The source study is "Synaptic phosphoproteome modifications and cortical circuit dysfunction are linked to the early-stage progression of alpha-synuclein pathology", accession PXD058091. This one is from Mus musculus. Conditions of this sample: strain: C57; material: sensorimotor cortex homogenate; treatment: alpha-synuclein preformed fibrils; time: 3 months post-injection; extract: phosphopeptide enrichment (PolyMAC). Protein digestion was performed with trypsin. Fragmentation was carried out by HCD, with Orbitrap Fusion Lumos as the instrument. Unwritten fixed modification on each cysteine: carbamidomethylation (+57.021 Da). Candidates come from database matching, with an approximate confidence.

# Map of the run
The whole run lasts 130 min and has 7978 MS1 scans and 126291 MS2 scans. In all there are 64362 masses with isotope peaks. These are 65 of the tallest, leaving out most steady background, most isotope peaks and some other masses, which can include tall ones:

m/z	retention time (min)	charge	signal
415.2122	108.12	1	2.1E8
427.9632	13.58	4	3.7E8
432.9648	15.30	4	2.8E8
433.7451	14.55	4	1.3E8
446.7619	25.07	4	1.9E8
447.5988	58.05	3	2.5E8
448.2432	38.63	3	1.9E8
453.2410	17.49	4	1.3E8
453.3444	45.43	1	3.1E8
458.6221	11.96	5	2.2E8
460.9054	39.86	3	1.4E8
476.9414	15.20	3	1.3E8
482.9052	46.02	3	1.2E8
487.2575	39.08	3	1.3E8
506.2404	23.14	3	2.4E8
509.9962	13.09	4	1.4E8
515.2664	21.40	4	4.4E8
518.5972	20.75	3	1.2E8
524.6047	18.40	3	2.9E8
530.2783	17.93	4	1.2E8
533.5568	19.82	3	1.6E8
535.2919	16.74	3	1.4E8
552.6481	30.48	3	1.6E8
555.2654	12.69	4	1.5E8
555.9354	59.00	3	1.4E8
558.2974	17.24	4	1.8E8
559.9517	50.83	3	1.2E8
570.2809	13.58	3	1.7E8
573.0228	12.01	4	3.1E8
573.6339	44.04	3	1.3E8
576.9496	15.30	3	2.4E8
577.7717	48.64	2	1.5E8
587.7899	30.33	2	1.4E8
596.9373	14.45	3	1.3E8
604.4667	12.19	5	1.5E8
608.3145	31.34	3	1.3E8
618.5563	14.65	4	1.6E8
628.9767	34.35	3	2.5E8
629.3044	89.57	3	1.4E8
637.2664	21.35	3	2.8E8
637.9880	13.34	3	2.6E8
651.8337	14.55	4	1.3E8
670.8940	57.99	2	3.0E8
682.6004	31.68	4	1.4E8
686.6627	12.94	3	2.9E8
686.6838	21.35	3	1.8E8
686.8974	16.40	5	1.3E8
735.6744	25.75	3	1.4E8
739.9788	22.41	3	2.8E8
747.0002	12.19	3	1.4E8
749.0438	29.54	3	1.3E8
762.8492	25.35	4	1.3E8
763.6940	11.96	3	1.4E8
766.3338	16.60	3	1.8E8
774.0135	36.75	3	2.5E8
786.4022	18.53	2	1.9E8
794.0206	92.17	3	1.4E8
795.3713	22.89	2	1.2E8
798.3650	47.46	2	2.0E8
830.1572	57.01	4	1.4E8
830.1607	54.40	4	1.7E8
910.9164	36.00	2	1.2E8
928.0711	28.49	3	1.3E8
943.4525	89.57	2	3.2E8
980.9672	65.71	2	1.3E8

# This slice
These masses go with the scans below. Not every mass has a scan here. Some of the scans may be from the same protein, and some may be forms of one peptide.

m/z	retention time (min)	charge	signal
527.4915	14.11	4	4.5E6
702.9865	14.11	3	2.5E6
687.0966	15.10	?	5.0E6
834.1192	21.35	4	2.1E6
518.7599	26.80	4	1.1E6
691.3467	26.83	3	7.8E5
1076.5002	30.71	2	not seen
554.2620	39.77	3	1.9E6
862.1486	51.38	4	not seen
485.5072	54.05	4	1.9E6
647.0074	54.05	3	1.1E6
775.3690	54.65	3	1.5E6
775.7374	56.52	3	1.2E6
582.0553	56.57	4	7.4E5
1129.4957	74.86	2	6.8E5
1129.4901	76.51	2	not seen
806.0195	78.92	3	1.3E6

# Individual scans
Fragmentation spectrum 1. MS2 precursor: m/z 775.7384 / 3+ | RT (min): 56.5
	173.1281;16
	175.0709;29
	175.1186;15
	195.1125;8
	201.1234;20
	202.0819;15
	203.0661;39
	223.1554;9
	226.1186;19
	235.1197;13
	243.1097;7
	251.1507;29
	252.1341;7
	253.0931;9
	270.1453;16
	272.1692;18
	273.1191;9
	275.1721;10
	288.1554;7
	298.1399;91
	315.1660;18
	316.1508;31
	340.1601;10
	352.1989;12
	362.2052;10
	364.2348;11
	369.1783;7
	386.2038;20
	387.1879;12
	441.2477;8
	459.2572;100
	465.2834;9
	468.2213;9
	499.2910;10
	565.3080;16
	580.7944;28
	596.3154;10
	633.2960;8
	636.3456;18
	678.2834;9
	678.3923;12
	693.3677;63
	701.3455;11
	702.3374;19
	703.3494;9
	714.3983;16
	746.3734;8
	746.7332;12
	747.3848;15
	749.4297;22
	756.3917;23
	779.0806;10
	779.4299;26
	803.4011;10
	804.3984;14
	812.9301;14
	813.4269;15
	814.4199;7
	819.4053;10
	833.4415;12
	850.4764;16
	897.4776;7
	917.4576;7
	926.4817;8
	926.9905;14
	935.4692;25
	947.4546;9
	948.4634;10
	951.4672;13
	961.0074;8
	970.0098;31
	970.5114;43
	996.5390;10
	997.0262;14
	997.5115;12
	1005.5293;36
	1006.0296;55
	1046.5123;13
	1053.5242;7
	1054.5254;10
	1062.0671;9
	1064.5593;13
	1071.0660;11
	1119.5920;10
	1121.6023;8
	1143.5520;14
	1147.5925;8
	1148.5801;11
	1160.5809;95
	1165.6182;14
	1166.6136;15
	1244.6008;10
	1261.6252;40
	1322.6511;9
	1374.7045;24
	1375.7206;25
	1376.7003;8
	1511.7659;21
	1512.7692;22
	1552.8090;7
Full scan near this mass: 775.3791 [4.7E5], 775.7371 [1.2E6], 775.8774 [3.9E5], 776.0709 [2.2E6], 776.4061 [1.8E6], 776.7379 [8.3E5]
Fragment matches: y5 (459.2572), y11 (1160.5809), b3-18 (298.1399), y7 (693.3677), y19^2 13C (1006.0296), y18^2 13C (970.5114), y12 (1261.6252), b2 (203.0661), y19^2 (1005.5293), y18^2 (970.0098), b3 (316.1508), a2 (175.0709), int IH (251.1507), y11^2 (580.7944), y9 (935.4692), y13 (1374.7045), y14^2 (756.3917), y14 13C (1512.7692), y14 (1511.7659), int SL (201.1234), int LASN (386.2038), int PQ (226.1186), int SNI (315.1660), int SL-28 (173.1281), y15^2 13C (813.4269), b11 13C (1166.6136), int SN (202.0819), y14-18^2 (747.3848), y19-17^2 (997.0262), y11-17 (1143.5520), b11 (1165.6182), y8-17 (804.3984), y15^2 (812.9301), int PH (235.1197), b10 (1064.5593), y10-17 (1046.5123), b4 (387.1879), int HLT (352.1989), b7 (701.3455), b11-17 (1148.5801), int IIH (364.2348), int PQN (340.1601), y12-17 (1244.6008), y6 (596.3154), y3 (275.1721), y4 (362.2052), int ASN (273.1191), int IHLT (465.2834), int PQNQ (468.2213), y20^2 (1062.0671), int IH-28 (223.1554), y5-18 (441.2477), y18-18^2 (961.0074), int QN (243.1097), y9-18 (917.4576), a3 (288.1554), b8 (814.4199), b4-18 (369.1783)
Leading candidate: DSLASNIIHLTPQNQPHPSAGK
ID confidence: confident
Protein: Calmodulin-regulated spectrin-associated protein 1 (Camsap1, A2AHC3)

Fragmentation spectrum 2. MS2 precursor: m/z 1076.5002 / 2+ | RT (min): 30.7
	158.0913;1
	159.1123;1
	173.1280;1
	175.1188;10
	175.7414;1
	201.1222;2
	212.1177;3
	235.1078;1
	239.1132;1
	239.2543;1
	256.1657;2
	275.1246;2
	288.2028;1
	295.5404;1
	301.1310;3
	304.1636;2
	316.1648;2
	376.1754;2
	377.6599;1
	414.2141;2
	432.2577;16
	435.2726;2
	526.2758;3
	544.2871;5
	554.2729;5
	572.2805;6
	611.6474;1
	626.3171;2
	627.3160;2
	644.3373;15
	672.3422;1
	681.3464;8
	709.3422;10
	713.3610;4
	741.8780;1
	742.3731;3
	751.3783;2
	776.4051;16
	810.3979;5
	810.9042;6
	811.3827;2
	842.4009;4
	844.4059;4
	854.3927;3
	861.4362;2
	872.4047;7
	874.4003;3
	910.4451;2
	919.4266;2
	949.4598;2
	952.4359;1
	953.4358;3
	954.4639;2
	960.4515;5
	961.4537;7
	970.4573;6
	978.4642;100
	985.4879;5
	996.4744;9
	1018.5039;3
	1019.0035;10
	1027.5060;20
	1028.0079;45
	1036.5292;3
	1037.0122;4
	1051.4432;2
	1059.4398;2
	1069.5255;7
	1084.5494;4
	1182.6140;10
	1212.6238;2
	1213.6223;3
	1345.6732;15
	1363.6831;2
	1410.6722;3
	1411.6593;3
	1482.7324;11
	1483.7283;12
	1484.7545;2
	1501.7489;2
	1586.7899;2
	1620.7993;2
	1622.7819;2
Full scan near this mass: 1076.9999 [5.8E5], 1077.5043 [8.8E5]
Fragment matches: p-98^2 13C (1028.0079), p-98^2 (1027.5060), y3 (432.2577), y5 (644.3373), y11-98 (1345.6732), y12-98 13C (1483.7283), y12-98 (1482.7324), y1 (175.1188), b6 (709.3422), y10-98 (1182.6140), a6 (681.3464), y9-98 (1069.5255), b7 (872.4047), y13-98^2 13C (810.9042), y8-98 (970.4573), b5 (572.2805), b8 (985.4879), y13-98^2 (810.3979), b5-18 (554.2729), a5 (544.2871), y7-98 (842.4009), b9 (1084.5494), a7 (844.4059), y6-98 (713.3610), b10 13C (1213.6223), b12-98 (1410.6722), b7-18 (854.3927), int THH (376.1754), b10 (1212.6238), b3-18 (316.1648), y2 (304.1636), y5-17 (627.3160), int HYL (414.2141), b2 (235.1078), y12-98^2 (741.8780), y1-17 (158.0913)
Leading candidate: FSVTHHYLVQES[+79.9663]PDKER
ID confidence: confident
Protein: Rab3 GTPase-activating protein catalytic subunit (Rab3gap1, Q80UJ7)

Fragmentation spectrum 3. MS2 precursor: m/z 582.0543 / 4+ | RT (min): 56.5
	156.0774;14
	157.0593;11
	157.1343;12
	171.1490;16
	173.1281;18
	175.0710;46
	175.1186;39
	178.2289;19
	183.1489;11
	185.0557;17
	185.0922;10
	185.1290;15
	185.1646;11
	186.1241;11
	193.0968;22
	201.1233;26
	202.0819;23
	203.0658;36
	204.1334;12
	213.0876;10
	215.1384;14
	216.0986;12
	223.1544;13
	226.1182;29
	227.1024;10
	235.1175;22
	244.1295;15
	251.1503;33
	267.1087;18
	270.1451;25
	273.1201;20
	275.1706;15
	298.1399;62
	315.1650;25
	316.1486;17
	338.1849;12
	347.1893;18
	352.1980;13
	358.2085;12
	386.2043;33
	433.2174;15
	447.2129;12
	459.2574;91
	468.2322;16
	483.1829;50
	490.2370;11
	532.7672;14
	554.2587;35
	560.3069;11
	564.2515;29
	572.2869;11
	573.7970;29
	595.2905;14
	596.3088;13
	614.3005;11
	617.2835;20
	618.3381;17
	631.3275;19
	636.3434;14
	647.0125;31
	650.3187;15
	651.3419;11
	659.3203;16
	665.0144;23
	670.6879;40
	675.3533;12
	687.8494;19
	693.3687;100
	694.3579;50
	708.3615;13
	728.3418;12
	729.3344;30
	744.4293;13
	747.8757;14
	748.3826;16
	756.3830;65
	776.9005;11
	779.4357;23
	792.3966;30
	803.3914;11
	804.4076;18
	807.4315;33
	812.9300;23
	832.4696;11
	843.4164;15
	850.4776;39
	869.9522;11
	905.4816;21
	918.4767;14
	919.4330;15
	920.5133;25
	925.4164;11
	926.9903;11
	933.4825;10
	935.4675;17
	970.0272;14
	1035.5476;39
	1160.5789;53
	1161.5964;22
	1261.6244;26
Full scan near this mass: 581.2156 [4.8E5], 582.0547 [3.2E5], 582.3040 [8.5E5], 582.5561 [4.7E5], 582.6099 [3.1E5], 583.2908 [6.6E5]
Same neutral mass as scan 1, in a different charge state and at about the same time. Shared peaks include scan 1's y6, y7, y9, y11, y12, y14^2, y15^2 and y18^2.
Fragment matches: y7 (693.3687), y5 (459.2574), y14^2 (756.3830), b3-18 (298.1399), y11 (1160.5789), a2 (175.0710), y19^3 (670.6879), b2 (203.0658), int LASN (386.2043), y18^3 (647.0125), y12 (1261.6244), int SNI (315.1650), y15^2 (812.9300), int ASN (273.1201), y13^2 (687.8494), y12^2 (631.3275), y8-17 (804.4076), y7^2 (347.1893), y9 (935.4675), b2-18 (185.0557), b3 (316.1486), y14-17^2 13C (748.3826), y9^2 (468.2322), y3 (275.1706), y18^2 (970.0272), y14-17^2 (747.8757), int HLT (352.1980), y6 (596.3088), y7-18^2 (338.1849), y2 (204.1334), int SAG (216.0986), y7-18 (675.3533), y11-17^2 (572.2869), y2-18 (186.1241), int PHPSA (490.2370), b9-18 (933.4825)
Leading candidate: DSLASNIIHLTPQNQPHPSAGK
ID confidence: confident
Protein: Calmodulin-regulated spectrin-associated protein 1 (Camsap1, A2AHC3)

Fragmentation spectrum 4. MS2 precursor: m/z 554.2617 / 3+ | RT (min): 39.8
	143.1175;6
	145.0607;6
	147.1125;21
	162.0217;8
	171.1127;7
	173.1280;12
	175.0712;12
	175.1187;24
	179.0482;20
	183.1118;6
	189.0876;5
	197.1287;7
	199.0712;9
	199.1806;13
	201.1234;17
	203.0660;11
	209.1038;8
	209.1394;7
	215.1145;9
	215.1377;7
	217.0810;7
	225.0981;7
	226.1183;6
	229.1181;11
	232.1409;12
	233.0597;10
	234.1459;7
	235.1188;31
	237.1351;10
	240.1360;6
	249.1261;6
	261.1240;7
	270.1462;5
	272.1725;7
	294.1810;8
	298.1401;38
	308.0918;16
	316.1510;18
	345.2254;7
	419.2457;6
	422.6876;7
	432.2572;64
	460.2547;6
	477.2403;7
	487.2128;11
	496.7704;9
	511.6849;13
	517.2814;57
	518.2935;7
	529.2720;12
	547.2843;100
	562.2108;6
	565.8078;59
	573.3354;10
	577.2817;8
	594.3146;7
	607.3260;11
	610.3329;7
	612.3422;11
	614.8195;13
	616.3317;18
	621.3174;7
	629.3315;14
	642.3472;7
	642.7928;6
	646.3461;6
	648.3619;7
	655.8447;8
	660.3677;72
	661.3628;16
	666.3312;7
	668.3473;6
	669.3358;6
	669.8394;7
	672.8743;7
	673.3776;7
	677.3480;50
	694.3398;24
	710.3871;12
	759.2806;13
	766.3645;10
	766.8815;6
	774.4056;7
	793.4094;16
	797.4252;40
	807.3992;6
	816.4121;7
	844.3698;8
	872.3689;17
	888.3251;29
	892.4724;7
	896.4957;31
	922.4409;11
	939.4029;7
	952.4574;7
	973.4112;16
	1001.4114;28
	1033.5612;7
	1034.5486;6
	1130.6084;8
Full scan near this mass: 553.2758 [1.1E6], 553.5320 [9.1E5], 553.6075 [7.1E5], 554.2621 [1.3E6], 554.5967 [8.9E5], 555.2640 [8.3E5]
Fragment matches: none made
Leading candidate: unidentified

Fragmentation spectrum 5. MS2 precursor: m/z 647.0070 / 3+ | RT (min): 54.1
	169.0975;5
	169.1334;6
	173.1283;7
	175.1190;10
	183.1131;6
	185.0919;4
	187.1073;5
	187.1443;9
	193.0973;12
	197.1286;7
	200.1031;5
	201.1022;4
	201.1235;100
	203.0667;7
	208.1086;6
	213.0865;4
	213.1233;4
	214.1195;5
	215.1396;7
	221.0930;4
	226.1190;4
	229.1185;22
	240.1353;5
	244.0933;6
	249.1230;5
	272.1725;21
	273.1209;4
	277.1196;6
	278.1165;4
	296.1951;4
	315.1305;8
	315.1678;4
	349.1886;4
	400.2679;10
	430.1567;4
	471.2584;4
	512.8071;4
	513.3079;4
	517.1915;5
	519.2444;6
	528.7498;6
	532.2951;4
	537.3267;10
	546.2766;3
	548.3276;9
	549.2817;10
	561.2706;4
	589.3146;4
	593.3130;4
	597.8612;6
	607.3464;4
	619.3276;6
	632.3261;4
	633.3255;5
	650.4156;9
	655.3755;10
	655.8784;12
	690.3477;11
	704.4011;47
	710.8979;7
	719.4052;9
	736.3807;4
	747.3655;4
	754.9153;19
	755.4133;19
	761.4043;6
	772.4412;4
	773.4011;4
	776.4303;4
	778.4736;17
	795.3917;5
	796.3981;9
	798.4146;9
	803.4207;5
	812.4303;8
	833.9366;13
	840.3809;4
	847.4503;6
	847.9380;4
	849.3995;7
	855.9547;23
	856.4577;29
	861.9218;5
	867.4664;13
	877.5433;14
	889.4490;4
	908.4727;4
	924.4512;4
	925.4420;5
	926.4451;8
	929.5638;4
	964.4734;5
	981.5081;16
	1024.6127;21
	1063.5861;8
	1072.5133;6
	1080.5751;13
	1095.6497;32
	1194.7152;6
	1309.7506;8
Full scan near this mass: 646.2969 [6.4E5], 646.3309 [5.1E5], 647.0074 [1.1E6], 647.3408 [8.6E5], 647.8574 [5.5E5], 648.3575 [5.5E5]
Fragment matches: a2 (201.1235), y9 (1095.6497), y15^2 13C (856.4577), y15^2 (855.9547), b2 (229.1185), y2 (272.1725), y8 (1024.6127), y13^2 13C (755.4133), y13^2 (754.9153), y6 (778.4736), y7 (877.5433), y11^2 13C (655.8784), y4 (537.3267), y11^2 (655.3755), y1 (175.1190), y3 (400.2679), y5 (650.4156), y12^2 (719.4052), y9^2 (548.3276), y14^2 (812.4303), y11 (1309.7506), int DAQ (315.1305), y12-17^2 (710.8979), int SD (203.0667), y10 (1194.7152), y15-17^2 (847.4503), y10^2 (597.8612), int QD (244.0933), y14-18^2 (803.4207), int AQ (200.1031), y8^2 13C (513.3079), y8^2 (512.8071), int DAQD (430.1567)
Leading candidate: DLSDAQDVAFVQLHKPR
ID confidence: confident
Protein: Calmodulin-regulated spectrin-associated protein 1 (Camsap1, A2AHC3)

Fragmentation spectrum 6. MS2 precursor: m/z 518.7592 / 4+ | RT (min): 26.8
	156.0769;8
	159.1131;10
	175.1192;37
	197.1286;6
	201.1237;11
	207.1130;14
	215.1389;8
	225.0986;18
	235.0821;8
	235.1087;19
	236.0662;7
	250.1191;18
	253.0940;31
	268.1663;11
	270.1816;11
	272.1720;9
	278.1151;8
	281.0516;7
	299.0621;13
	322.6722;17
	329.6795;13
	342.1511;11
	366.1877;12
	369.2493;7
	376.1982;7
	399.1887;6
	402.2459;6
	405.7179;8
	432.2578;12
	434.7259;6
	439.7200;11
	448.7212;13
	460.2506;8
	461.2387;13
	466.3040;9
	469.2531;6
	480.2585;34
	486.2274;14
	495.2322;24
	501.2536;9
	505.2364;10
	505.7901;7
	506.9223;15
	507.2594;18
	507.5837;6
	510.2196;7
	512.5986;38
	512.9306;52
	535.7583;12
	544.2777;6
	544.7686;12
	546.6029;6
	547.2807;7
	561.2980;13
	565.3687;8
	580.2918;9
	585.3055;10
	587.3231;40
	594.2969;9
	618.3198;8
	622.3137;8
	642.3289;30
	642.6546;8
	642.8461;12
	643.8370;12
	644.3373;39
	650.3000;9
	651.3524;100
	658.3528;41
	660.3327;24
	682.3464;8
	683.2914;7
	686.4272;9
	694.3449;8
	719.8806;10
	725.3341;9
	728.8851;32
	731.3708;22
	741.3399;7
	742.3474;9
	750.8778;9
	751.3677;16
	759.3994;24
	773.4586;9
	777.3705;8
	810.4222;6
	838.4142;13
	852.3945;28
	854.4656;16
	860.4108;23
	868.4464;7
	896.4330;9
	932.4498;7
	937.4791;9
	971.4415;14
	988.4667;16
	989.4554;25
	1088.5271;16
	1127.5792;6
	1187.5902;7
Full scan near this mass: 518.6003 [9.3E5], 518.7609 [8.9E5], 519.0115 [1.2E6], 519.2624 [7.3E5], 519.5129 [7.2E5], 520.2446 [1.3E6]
Relative to scan 2, the neutral mass is about 79.98 Da lighter. Recurring here: that scan's b2, y1, y3 and y5.
Fragment matches: y5 (644.3373), y1 (175.1192), y16^3 (642.3289), y7 (860.4108), y6 (731.3708), b2 (235.1087), y5^2 (322.6722), y8 (988.4667), a2 (207.1130), y8-17^2 (486.2274), y8-17 (971.4415), y9-17^2 (535.7583), y3 (432.2578), y6^2 (366.1877), y14^3 (580.2918), y12^2 (750.8778), y11^2 (682.3464), y4 (547.2807), y9^2 (544.2777), y13^3 (546.6029)
Leading candidate: FSVTHHYLVQESPDKER
ID confidence: confident
Protein: Rab3 GTPase-activating protein catalytic subunit (Rab3gap1, Q80UJ7)

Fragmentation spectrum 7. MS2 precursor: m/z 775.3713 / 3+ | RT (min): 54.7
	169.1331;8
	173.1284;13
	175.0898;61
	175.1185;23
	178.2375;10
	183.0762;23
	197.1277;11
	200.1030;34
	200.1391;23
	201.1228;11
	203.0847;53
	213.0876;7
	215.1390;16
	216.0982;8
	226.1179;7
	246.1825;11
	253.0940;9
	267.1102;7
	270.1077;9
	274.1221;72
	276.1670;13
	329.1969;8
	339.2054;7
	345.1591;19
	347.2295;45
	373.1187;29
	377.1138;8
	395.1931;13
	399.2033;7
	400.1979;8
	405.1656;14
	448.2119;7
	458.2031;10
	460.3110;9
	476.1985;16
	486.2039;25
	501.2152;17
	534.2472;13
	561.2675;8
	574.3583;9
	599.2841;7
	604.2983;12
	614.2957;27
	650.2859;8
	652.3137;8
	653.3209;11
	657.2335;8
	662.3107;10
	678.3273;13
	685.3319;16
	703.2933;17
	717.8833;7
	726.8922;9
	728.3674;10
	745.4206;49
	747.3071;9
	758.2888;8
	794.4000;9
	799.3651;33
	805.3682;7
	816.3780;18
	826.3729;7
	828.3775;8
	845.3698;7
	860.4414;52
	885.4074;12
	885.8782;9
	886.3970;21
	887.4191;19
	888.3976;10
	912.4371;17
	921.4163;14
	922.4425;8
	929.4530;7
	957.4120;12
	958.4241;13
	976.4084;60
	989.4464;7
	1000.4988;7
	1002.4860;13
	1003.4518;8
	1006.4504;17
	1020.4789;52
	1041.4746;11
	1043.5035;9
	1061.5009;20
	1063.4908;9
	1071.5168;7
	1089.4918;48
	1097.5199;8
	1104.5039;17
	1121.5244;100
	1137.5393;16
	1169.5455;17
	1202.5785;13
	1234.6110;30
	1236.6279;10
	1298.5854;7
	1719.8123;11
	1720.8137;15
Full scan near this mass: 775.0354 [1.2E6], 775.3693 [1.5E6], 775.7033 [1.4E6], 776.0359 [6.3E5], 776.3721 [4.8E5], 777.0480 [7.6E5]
Fragment matches: b2 (200.1030), y6 (799.3651), b2-17 (183.0762), y1 (175.1185), b16-17^2 (887.4191), b9 (912.4371), y9 (1169.5455), y17^2 (1006.4504), b11-18 (1137.5393), y15^2 (921.4163), y4 (534.2472), y10^2 (678.3273), y8 (1041.4746), y5 (662.3107), y14^2 (885.8782), b17-18^2 (922.4425), y13^2 (828.3775), y7-17^2 (448.2119)
Leading candidate: AQLGIADENGWQEIHQACQR
ID confidence: confident
Protein: SH3 and multiple ankyrin repeat domains protein 1 (Shank1, D3YZU1)

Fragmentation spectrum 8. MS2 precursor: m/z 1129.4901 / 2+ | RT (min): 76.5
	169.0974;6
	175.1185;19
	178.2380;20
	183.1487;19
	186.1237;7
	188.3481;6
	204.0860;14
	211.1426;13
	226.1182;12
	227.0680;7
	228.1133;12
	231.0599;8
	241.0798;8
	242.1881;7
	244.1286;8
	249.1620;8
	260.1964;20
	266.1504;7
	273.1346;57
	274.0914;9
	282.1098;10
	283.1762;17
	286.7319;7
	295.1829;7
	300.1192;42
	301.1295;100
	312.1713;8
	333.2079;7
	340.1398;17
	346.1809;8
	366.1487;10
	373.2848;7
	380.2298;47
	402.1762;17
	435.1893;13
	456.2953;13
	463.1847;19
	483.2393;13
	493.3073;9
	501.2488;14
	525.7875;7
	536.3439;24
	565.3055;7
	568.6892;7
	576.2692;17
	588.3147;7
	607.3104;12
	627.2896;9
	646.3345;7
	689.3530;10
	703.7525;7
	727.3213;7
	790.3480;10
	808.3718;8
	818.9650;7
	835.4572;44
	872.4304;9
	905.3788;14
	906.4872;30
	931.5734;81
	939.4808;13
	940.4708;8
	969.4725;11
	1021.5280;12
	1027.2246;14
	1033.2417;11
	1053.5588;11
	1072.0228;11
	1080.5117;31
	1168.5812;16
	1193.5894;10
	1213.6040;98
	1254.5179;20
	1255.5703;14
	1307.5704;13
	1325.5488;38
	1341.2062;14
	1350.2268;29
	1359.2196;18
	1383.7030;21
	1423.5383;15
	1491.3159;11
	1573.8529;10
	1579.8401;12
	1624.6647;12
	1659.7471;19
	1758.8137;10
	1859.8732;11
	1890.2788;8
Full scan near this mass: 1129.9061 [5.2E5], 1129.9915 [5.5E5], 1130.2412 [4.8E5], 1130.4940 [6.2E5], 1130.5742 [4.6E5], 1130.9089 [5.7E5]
Fragment matches: b2 (301.1295), a2 (273.1346), y7 (835.4572), int PSD (300.1192), b12-98 (1325.5488), p-98^2 (1080.5117), y8 (906.4872), y4 (536.3439), y2 (260.1964), b11-98 (1254.5179), y15-98 (1659.7471), int PSDY (463.1847), int PSDYI (576.2692), b3 (402.1762), y10 (1168.5812), b12 (1423.5383), b8-18 (905.3788), b4 (501.2488), b4-18 (483.2393), y9 (1021.5280), int VGS-18 (226.1182), b15-98 (1624.6647), y17-98 (1859.8732), int PSD-18 (282.1098), y16-98 (1758.8137), int PSDYII (689.3530), b7-18 (790.3480), b6-18 (627.2896), int VGS (244.1286), b7 (808.3718), y3 (373.2848), y2-18 (242.1881)
Leading candidate: HYTVGSYDS[+79.9663]FDAPSDYIIK
ID confidence: tentative
Not ruled out: HYTVGS[+79.9663]YDSFDAPSDYIIK (tentative)
The doubt is over which residue is modified.
Protein: a variant or close relative of SH3 and multiple ankyrin repeat domains protein 1 (Shank1, D3YZU1)

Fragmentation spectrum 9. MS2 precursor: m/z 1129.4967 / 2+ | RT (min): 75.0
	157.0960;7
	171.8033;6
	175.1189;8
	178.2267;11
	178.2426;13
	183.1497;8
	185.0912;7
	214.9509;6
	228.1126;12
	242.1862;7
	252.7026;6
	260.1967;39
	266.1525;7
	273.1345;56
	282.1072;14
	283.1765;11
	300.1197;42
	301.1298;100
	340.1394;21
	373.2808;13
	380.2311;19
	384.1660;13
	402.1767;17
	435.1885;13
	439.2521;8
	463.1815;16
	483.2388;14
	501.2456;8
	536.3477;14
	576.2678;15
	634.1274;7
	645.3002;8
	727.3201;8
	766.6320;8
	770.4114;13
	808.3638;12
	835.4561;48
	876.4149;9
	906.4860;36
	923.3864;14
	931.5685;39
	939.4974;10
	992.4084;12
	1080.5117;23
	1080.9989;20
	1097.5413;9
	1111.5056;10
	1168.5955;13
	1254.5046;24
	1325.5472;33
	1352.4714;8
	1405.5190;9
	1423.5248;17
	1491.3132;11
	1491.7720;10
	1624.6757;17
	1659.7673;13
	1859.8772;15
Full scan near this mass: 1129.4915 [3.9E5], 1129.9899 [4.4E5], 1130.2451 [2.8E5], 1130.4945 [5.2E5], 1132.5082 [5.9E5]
Fragment matches: b2 (301.1298), a2 (273.1345), y7 (835.4561), int PSD (300.1197), y2 (260.1967), y8 (906.4860), b12-98 (1325.5472), b11-98 (1254.5046), p-98^2 (1080.5117), b12 (1423.5248), b3 (402.1767), int PSDY (463.1815), int PSDYI (576.2678), y17-98 (1859.8772), b8 (923.3864), y4 (536.3477), b4-18 (483.2388), int PSD-18 (282.1072), y3 (373.2808), b3-18 (384.1660), y10 (1168.5955), y15-98 (1659.7673), b7 (808.3638), b9-98 (992.4084), b12-18 (1405.5190), b11 (1352.4714), b6 (645.3002), b4 (501.2456), int VG (157.0960), int PS (185.0912), y2-18 (242.1862)
Leading candidate: HYTVGSYDS[+79.9663]FDAPSDYIIK
ID confidence: fairly confident
Protein: a variant or close relative of SH3 and multiple ankyrin repeat domains protein 1 (Shank1, D3YZU1)

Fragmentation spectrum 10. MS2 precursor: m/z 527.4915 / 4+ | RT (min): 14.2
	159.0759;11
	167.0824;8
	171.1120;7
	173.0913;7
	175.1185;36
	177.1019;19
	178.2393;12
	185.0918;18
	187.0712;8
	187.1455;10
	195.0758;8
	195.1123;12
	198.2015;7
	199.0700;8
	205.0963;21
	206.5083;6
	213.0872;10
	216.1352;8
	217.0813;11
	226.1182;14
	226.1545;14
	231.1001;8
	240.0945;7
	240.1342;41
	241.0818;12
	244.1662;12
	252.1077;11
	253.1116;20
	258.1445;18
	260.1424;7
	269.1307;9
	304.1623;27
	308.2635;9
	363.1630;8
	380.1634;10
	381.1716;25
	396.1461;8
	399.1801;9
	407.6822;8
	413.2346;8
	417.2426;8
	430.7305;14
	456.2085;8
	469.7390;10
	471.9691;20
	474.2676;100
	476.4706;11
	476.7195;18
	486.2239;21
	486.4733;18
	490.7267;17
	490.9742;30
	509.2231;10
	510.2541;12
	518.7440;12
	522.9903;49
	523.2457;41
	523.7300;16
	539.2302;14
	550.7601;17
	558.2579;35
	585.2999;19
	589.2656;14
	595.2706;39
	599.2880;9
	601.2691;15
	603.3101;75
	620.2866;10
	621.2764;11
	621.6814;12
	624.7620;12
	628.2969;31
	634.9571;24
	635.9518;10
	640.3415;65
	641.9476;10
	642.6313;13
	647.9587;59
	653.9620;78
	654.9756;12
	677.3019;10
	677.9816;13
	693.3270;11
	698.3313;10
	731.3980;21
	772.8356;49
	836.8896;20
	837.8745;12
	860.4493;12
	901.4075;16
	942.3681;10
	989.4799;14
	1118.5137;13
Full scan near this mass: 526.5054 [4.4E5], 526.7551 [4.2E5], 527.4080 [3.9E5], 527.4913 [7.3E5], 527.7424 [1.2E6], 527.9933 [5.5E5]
Fragment matches: y4 (474.2676), y16^3 (653.9620), y5 (603.3101), p-18^4 (522.9903), y12^2 (772.8356), p-18^4 13C (523.2457), int EK-18 (240.1342), y1 (175.1185), y13^3 (558.2579), y10^2 (628.2969), y16^4 13C (490.9742), y2 (304.1623), y15^3 (634.9571), y6 (731.3980), b2 (205.0963), y13^2 (836.8896), a2 (177.1019), y5-18 (585.2999), int EK (258.1445), y15^4 13C (476.7195), y16^4 (490.7267), y9-18^2 (550.7601), y14^2 (901.4075), y14^3 (601.2691), y7^2 (430.7305), y8 (989.4799), y9 (1118.5137), y7 (860.4493), y15^4 (476.4706), int GT (159.0759), y3 (417.2426), int EG (187.0712), int GL (171.1120)
Leading candidate: FGTEKCEHEEEKEGLER
ID confidence: confident
Protein: Rab3 GTPase-activating protein catalytic subunit (Rab3gap1, Q80UJ7)

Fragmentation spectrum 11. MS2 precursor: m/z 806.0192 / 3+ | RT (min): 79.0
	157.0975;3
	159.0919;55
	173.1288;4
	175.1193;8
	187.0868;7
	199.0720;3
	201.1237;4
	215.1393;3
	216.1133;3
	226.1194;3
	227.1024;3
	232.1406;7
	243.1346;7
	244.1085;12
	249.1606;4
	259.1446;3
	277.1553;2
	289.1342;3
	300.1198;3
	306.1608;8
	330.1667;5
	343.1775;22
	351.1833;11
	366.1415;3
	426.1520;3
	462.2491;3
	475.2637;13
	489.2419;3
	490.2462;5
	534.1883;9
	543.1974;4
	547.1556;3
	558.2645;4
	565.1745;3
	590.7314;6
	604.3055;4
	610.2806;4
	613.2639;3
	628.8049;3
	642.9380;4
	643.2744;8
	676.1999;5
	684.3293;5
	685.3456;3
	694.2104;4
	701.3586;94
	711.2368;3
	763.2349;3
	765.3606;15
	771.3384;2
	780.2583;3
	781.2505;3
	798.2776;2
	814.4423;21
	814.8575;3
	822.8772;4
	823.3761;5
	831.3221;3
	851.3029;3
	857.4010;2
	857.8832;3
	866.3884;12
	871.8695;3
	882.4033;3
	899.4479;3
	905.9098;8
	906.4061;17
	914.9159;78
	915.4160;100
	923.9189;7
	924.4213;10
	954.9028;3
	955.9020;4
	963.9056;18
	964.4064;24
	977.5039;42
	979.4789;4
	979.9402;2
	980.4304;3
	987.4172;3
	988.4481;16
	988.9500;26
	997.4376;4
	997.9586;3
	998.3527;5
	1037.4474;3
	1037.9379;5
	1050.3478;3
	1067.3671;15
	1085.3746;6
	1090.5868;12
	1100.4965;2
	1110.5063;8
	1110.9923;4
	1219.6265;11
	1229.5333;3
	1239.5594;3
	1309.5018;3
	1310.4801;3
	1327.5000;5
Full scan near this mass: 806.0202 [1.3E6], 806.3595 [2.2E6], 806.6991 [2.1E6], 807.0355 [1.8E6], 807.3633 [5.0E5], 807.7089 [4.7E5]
Fragment matches: b16-98^2 (915.4160), y16-98^2 (914.9159), Imm-W (159.0919), y17-98^2 13C (988.9500), b16^2 (964.4064), b3 (343.1775), y16^2 (963.9056), y17-98^2 (988.4481), y13-98^2 (765.3606), y15-98^2 (866.3884), int GW (244.1085), y1 (175.1193), y2 (232.1406), int LE (243.1346), b4 (490.2462), y14-98^2 13C (823.3761), y14-98^2 (822.8772), b16-17^2 (955.9020), y5-98 (558.2645), b2 (157.0975), int PSD (300.1198), a4 (462.2491), int GW-28 (216.1133), y14^2 (871.8695), y12-98^2 (685.3456), y17^2 (1037.4474), y4 (489.2419), int LE-28 (215.1393), y11-98^2 (628.8049), y16-18^2 (954.9028), y8-98 (899.4479)
Leading candidate: VGWFPSDCLEEVANRS[+79.9663]QEGR
ID confidence: confident
Protein: SH3 and multiple ankyrin repeat domains protein 1 (Shank1, D3YZU1)

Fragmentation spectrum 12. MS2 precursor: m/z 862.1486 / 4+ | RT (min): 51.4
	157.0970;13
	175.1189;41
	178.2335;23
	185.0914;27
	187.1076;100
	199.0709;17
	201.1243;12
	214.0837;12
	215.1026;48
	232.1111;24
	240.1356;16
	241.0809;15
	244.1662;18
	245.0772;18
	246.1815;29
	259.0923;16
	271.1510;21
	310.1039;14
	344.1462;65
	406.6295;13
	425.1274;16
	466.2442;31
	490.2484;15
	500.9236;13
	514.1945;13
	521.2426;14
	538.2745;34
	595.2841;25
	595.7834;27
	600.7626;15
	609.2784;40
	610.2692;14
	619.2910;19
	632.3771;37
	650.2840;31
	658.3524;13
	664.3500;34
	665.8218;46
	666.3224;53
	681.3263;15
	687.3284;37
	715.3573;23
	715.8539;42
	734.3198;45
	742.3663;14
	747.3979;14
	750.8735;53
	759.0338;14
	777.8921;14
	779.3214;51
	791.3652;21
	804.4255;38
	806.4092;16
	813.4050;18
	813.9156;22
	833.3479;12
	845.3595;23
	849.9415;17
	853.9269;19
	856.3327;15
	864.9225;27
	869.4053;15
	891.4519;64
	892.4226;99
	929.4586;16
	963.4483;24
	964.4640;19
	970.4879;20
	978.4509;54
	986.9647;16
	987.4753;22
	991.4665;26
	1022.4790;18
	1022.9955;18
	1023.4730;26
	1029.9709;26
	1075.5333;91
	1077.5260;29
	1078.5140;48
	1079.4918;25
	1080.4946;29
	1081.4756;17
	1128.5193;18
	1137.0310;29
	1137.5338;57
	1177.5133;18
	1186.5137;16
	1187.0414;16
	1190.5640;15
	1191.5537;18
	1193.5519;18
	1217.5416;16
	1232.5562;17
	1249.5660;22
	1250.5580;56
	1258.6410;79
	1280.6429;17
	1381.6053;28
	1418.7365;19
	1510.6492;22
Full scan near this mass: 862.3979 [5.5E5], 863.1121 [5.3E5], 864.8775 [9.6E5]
Fragment matches: y11 (1075.5333), y9 (891.4519), b21-98^2 13C (1137.5338), y1 (175.1189), y8 (804.4255), y6 (632.3771), y11^2 (538.2745), b6-98 (664.3500), b21-98^2 (1137.0310), y12^2 (595.7834), b19-98^2 (1029.9709), b2 (271.1510), b15-98^2 (813.4050), b20^2 (1128.5193), y23-17^2 (1191.5537), b10-17 (1177.5133), y12 (1190.5640), b12-17^2 (681.3263), b14-98^2 (777.8921), y7 (747.3979)
Leading candidate: NRPVS[+79.9663]QPTSFALHHAASCDVDPSSGDSVSLAR
ID confidence: fairly confident
Protein: Calmodulin-regulated spectrin-associated protein 1 (Camsap1, A2AHC3)

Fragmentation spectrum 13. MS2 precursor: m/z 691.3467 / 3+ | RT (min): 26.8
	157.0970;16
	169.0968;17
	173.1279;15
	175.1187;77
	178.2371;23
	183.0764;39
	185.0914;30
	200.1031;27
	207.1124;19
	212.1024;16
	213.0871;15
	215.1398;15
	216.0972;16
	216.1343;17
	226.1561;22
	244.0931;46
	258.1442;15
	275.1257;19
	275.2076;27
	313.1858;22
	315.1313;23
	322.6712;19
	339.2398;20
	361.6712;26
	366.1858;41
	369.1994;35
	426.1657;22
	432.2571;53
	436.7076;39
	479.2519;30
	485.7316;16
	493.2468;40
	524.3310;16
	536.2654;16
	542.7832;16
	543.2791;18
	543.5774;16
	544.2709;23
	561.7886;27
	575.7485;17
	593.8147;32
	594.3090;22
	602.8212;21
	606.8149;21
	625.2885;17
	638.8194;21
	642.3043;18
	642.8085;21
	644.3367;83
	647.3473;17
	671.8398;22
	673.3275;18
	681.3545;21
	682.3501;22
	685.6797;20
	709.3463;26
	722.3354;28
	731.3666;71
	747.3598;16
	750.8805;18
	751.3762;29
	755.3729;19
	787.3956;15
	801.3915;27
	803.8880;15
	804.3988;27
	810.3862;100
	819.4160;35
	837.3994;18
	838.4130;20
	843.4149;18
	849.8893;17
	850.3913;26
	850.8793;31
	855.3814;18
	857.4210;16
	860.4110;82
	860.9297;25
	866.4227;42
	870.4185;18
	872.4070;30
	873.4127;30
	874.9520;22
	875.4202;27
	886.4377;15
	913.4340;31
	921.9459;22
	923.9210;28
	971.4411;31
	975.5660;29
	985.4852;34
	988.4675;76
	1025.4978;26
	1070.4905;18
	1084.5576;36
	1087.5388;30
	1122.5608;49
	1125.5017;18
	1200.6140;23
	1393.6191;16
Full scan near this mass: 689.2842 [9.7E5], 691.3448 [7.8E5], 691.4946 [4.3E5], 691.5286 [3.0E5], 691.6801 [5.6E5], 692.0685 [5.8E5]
The same neutral mass as scan 6, at another charge and at about the same time. Shared peaks include that scan's y5^2, y6, y6^2, y7, y8, y9^2, y11^2 and y12^2.
Fragment matches: y13-18^2 (810.3862), y5 (644.3367), y7 (860.4110), y1 (175.1187), y8 (988.4675), y6 (731.3666), y3 (432.2571), y6^2 (366.1858), b8^2 (493.2468), b7^2 (436.7076), b9 (1084.5576), y13^2 (819.4160), b8 (985.4852), y8-17 (971.4411), y9 (1087.5388), b7 13C (873.4127), int SP (185.0914), b7 (872.4070), y12^2 13C (751.3762), b6 (709.3463), y14-18^2 (860.9297), y10 (1200.6140), y9^2 (544.2709), y11^2 (682.3501), b10^2 (606.8149), p-17^3 (685.6797), a2 (207.1124), y5^2 (322.6712), int HH (275.1257), y12^2 (750.8805), int SP-28 (157.0970), b9^2 (542.7832), y8-18^2 (485.7316), int PD (213.0871), int KE (258.1442)
Leading candidate: FSVTHHYLVQESPDKER
ID confidence: confident
Protein: Rab3 GTPase-activating protein catalytic subunit (Rab3gap1, Q80UJ7)

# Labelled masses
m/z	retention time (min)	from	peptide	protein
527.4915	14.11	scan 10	FGTEKCEHEEEKEGLER	Rab3gap1
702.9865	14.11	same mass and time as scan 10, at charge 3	FGTEKCEHEEEKEGLER	Rab3gap1
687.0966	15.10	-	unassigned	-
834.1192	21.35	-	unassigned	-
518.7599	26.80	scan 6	FSVTHHYLVQESPDKER	Rab3gap1
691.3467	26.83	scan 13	FSVTHHYLVQESPDKER	Rab3gap1
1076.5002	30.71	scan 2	FSVTHHYLVQES[+79.9663]PDKER	Rab3gap1
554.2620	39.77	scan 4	unassigned	-
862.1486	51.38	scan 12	NRPVS[+79.9663]QPTSFALHHAASCDVDPSSGDSVSLAR	Camsap1
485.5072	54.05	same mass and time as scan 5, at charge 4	DLSDAQDVAFVQLHKPR	Camsap1
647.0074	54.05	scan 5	DLSDAQDVAFVQLHKPR	Camsap1
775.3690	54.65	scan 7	AQLGIADENGWQEIHQACQR	Shank1
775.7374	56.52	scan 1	DSLASNIIHLTPQNQPHPSAGK	Camsap1
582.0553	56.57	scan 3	DSLASNIIHLTPQNQPHPSAGK	Camsap1
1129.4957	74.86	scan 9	HYTVGSYDS[+79.9663]FDAPSDYIIK	a variant or close relative of Shank1
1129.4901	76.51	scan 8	HYTVGSYDS[+79.9663]FDAPSDYIIK (site uncertain)	a variant or close relative of Shank1
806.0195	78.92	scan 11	VGWFPSDCLEEVANRS[+79.9663]QEGR	Shank1

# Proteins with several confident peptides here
- Scans 1, 3, 5 and 12: 3 peptides of Calmodulin-regulated spectrin-associated protein 1 (Camsap1, A2AHC3). These scans cover residues 465-496, 501-522 and 962-978 of its 1581 residues.
- Scans 2, 6, 10 and 13: 2 peptides of Rab3 GTPase-activating protein catalytic subunit (Rab3gap1, Q80UJ7). These scans cover residues 72-88 and 853-869 of its 981 residues.
- Scans 7, 8, 9 and 11: 3 peptides of SH3 and multiple ankyrin repeat domains protein 1 (Shank1, D3YZU1) or of its close relatives.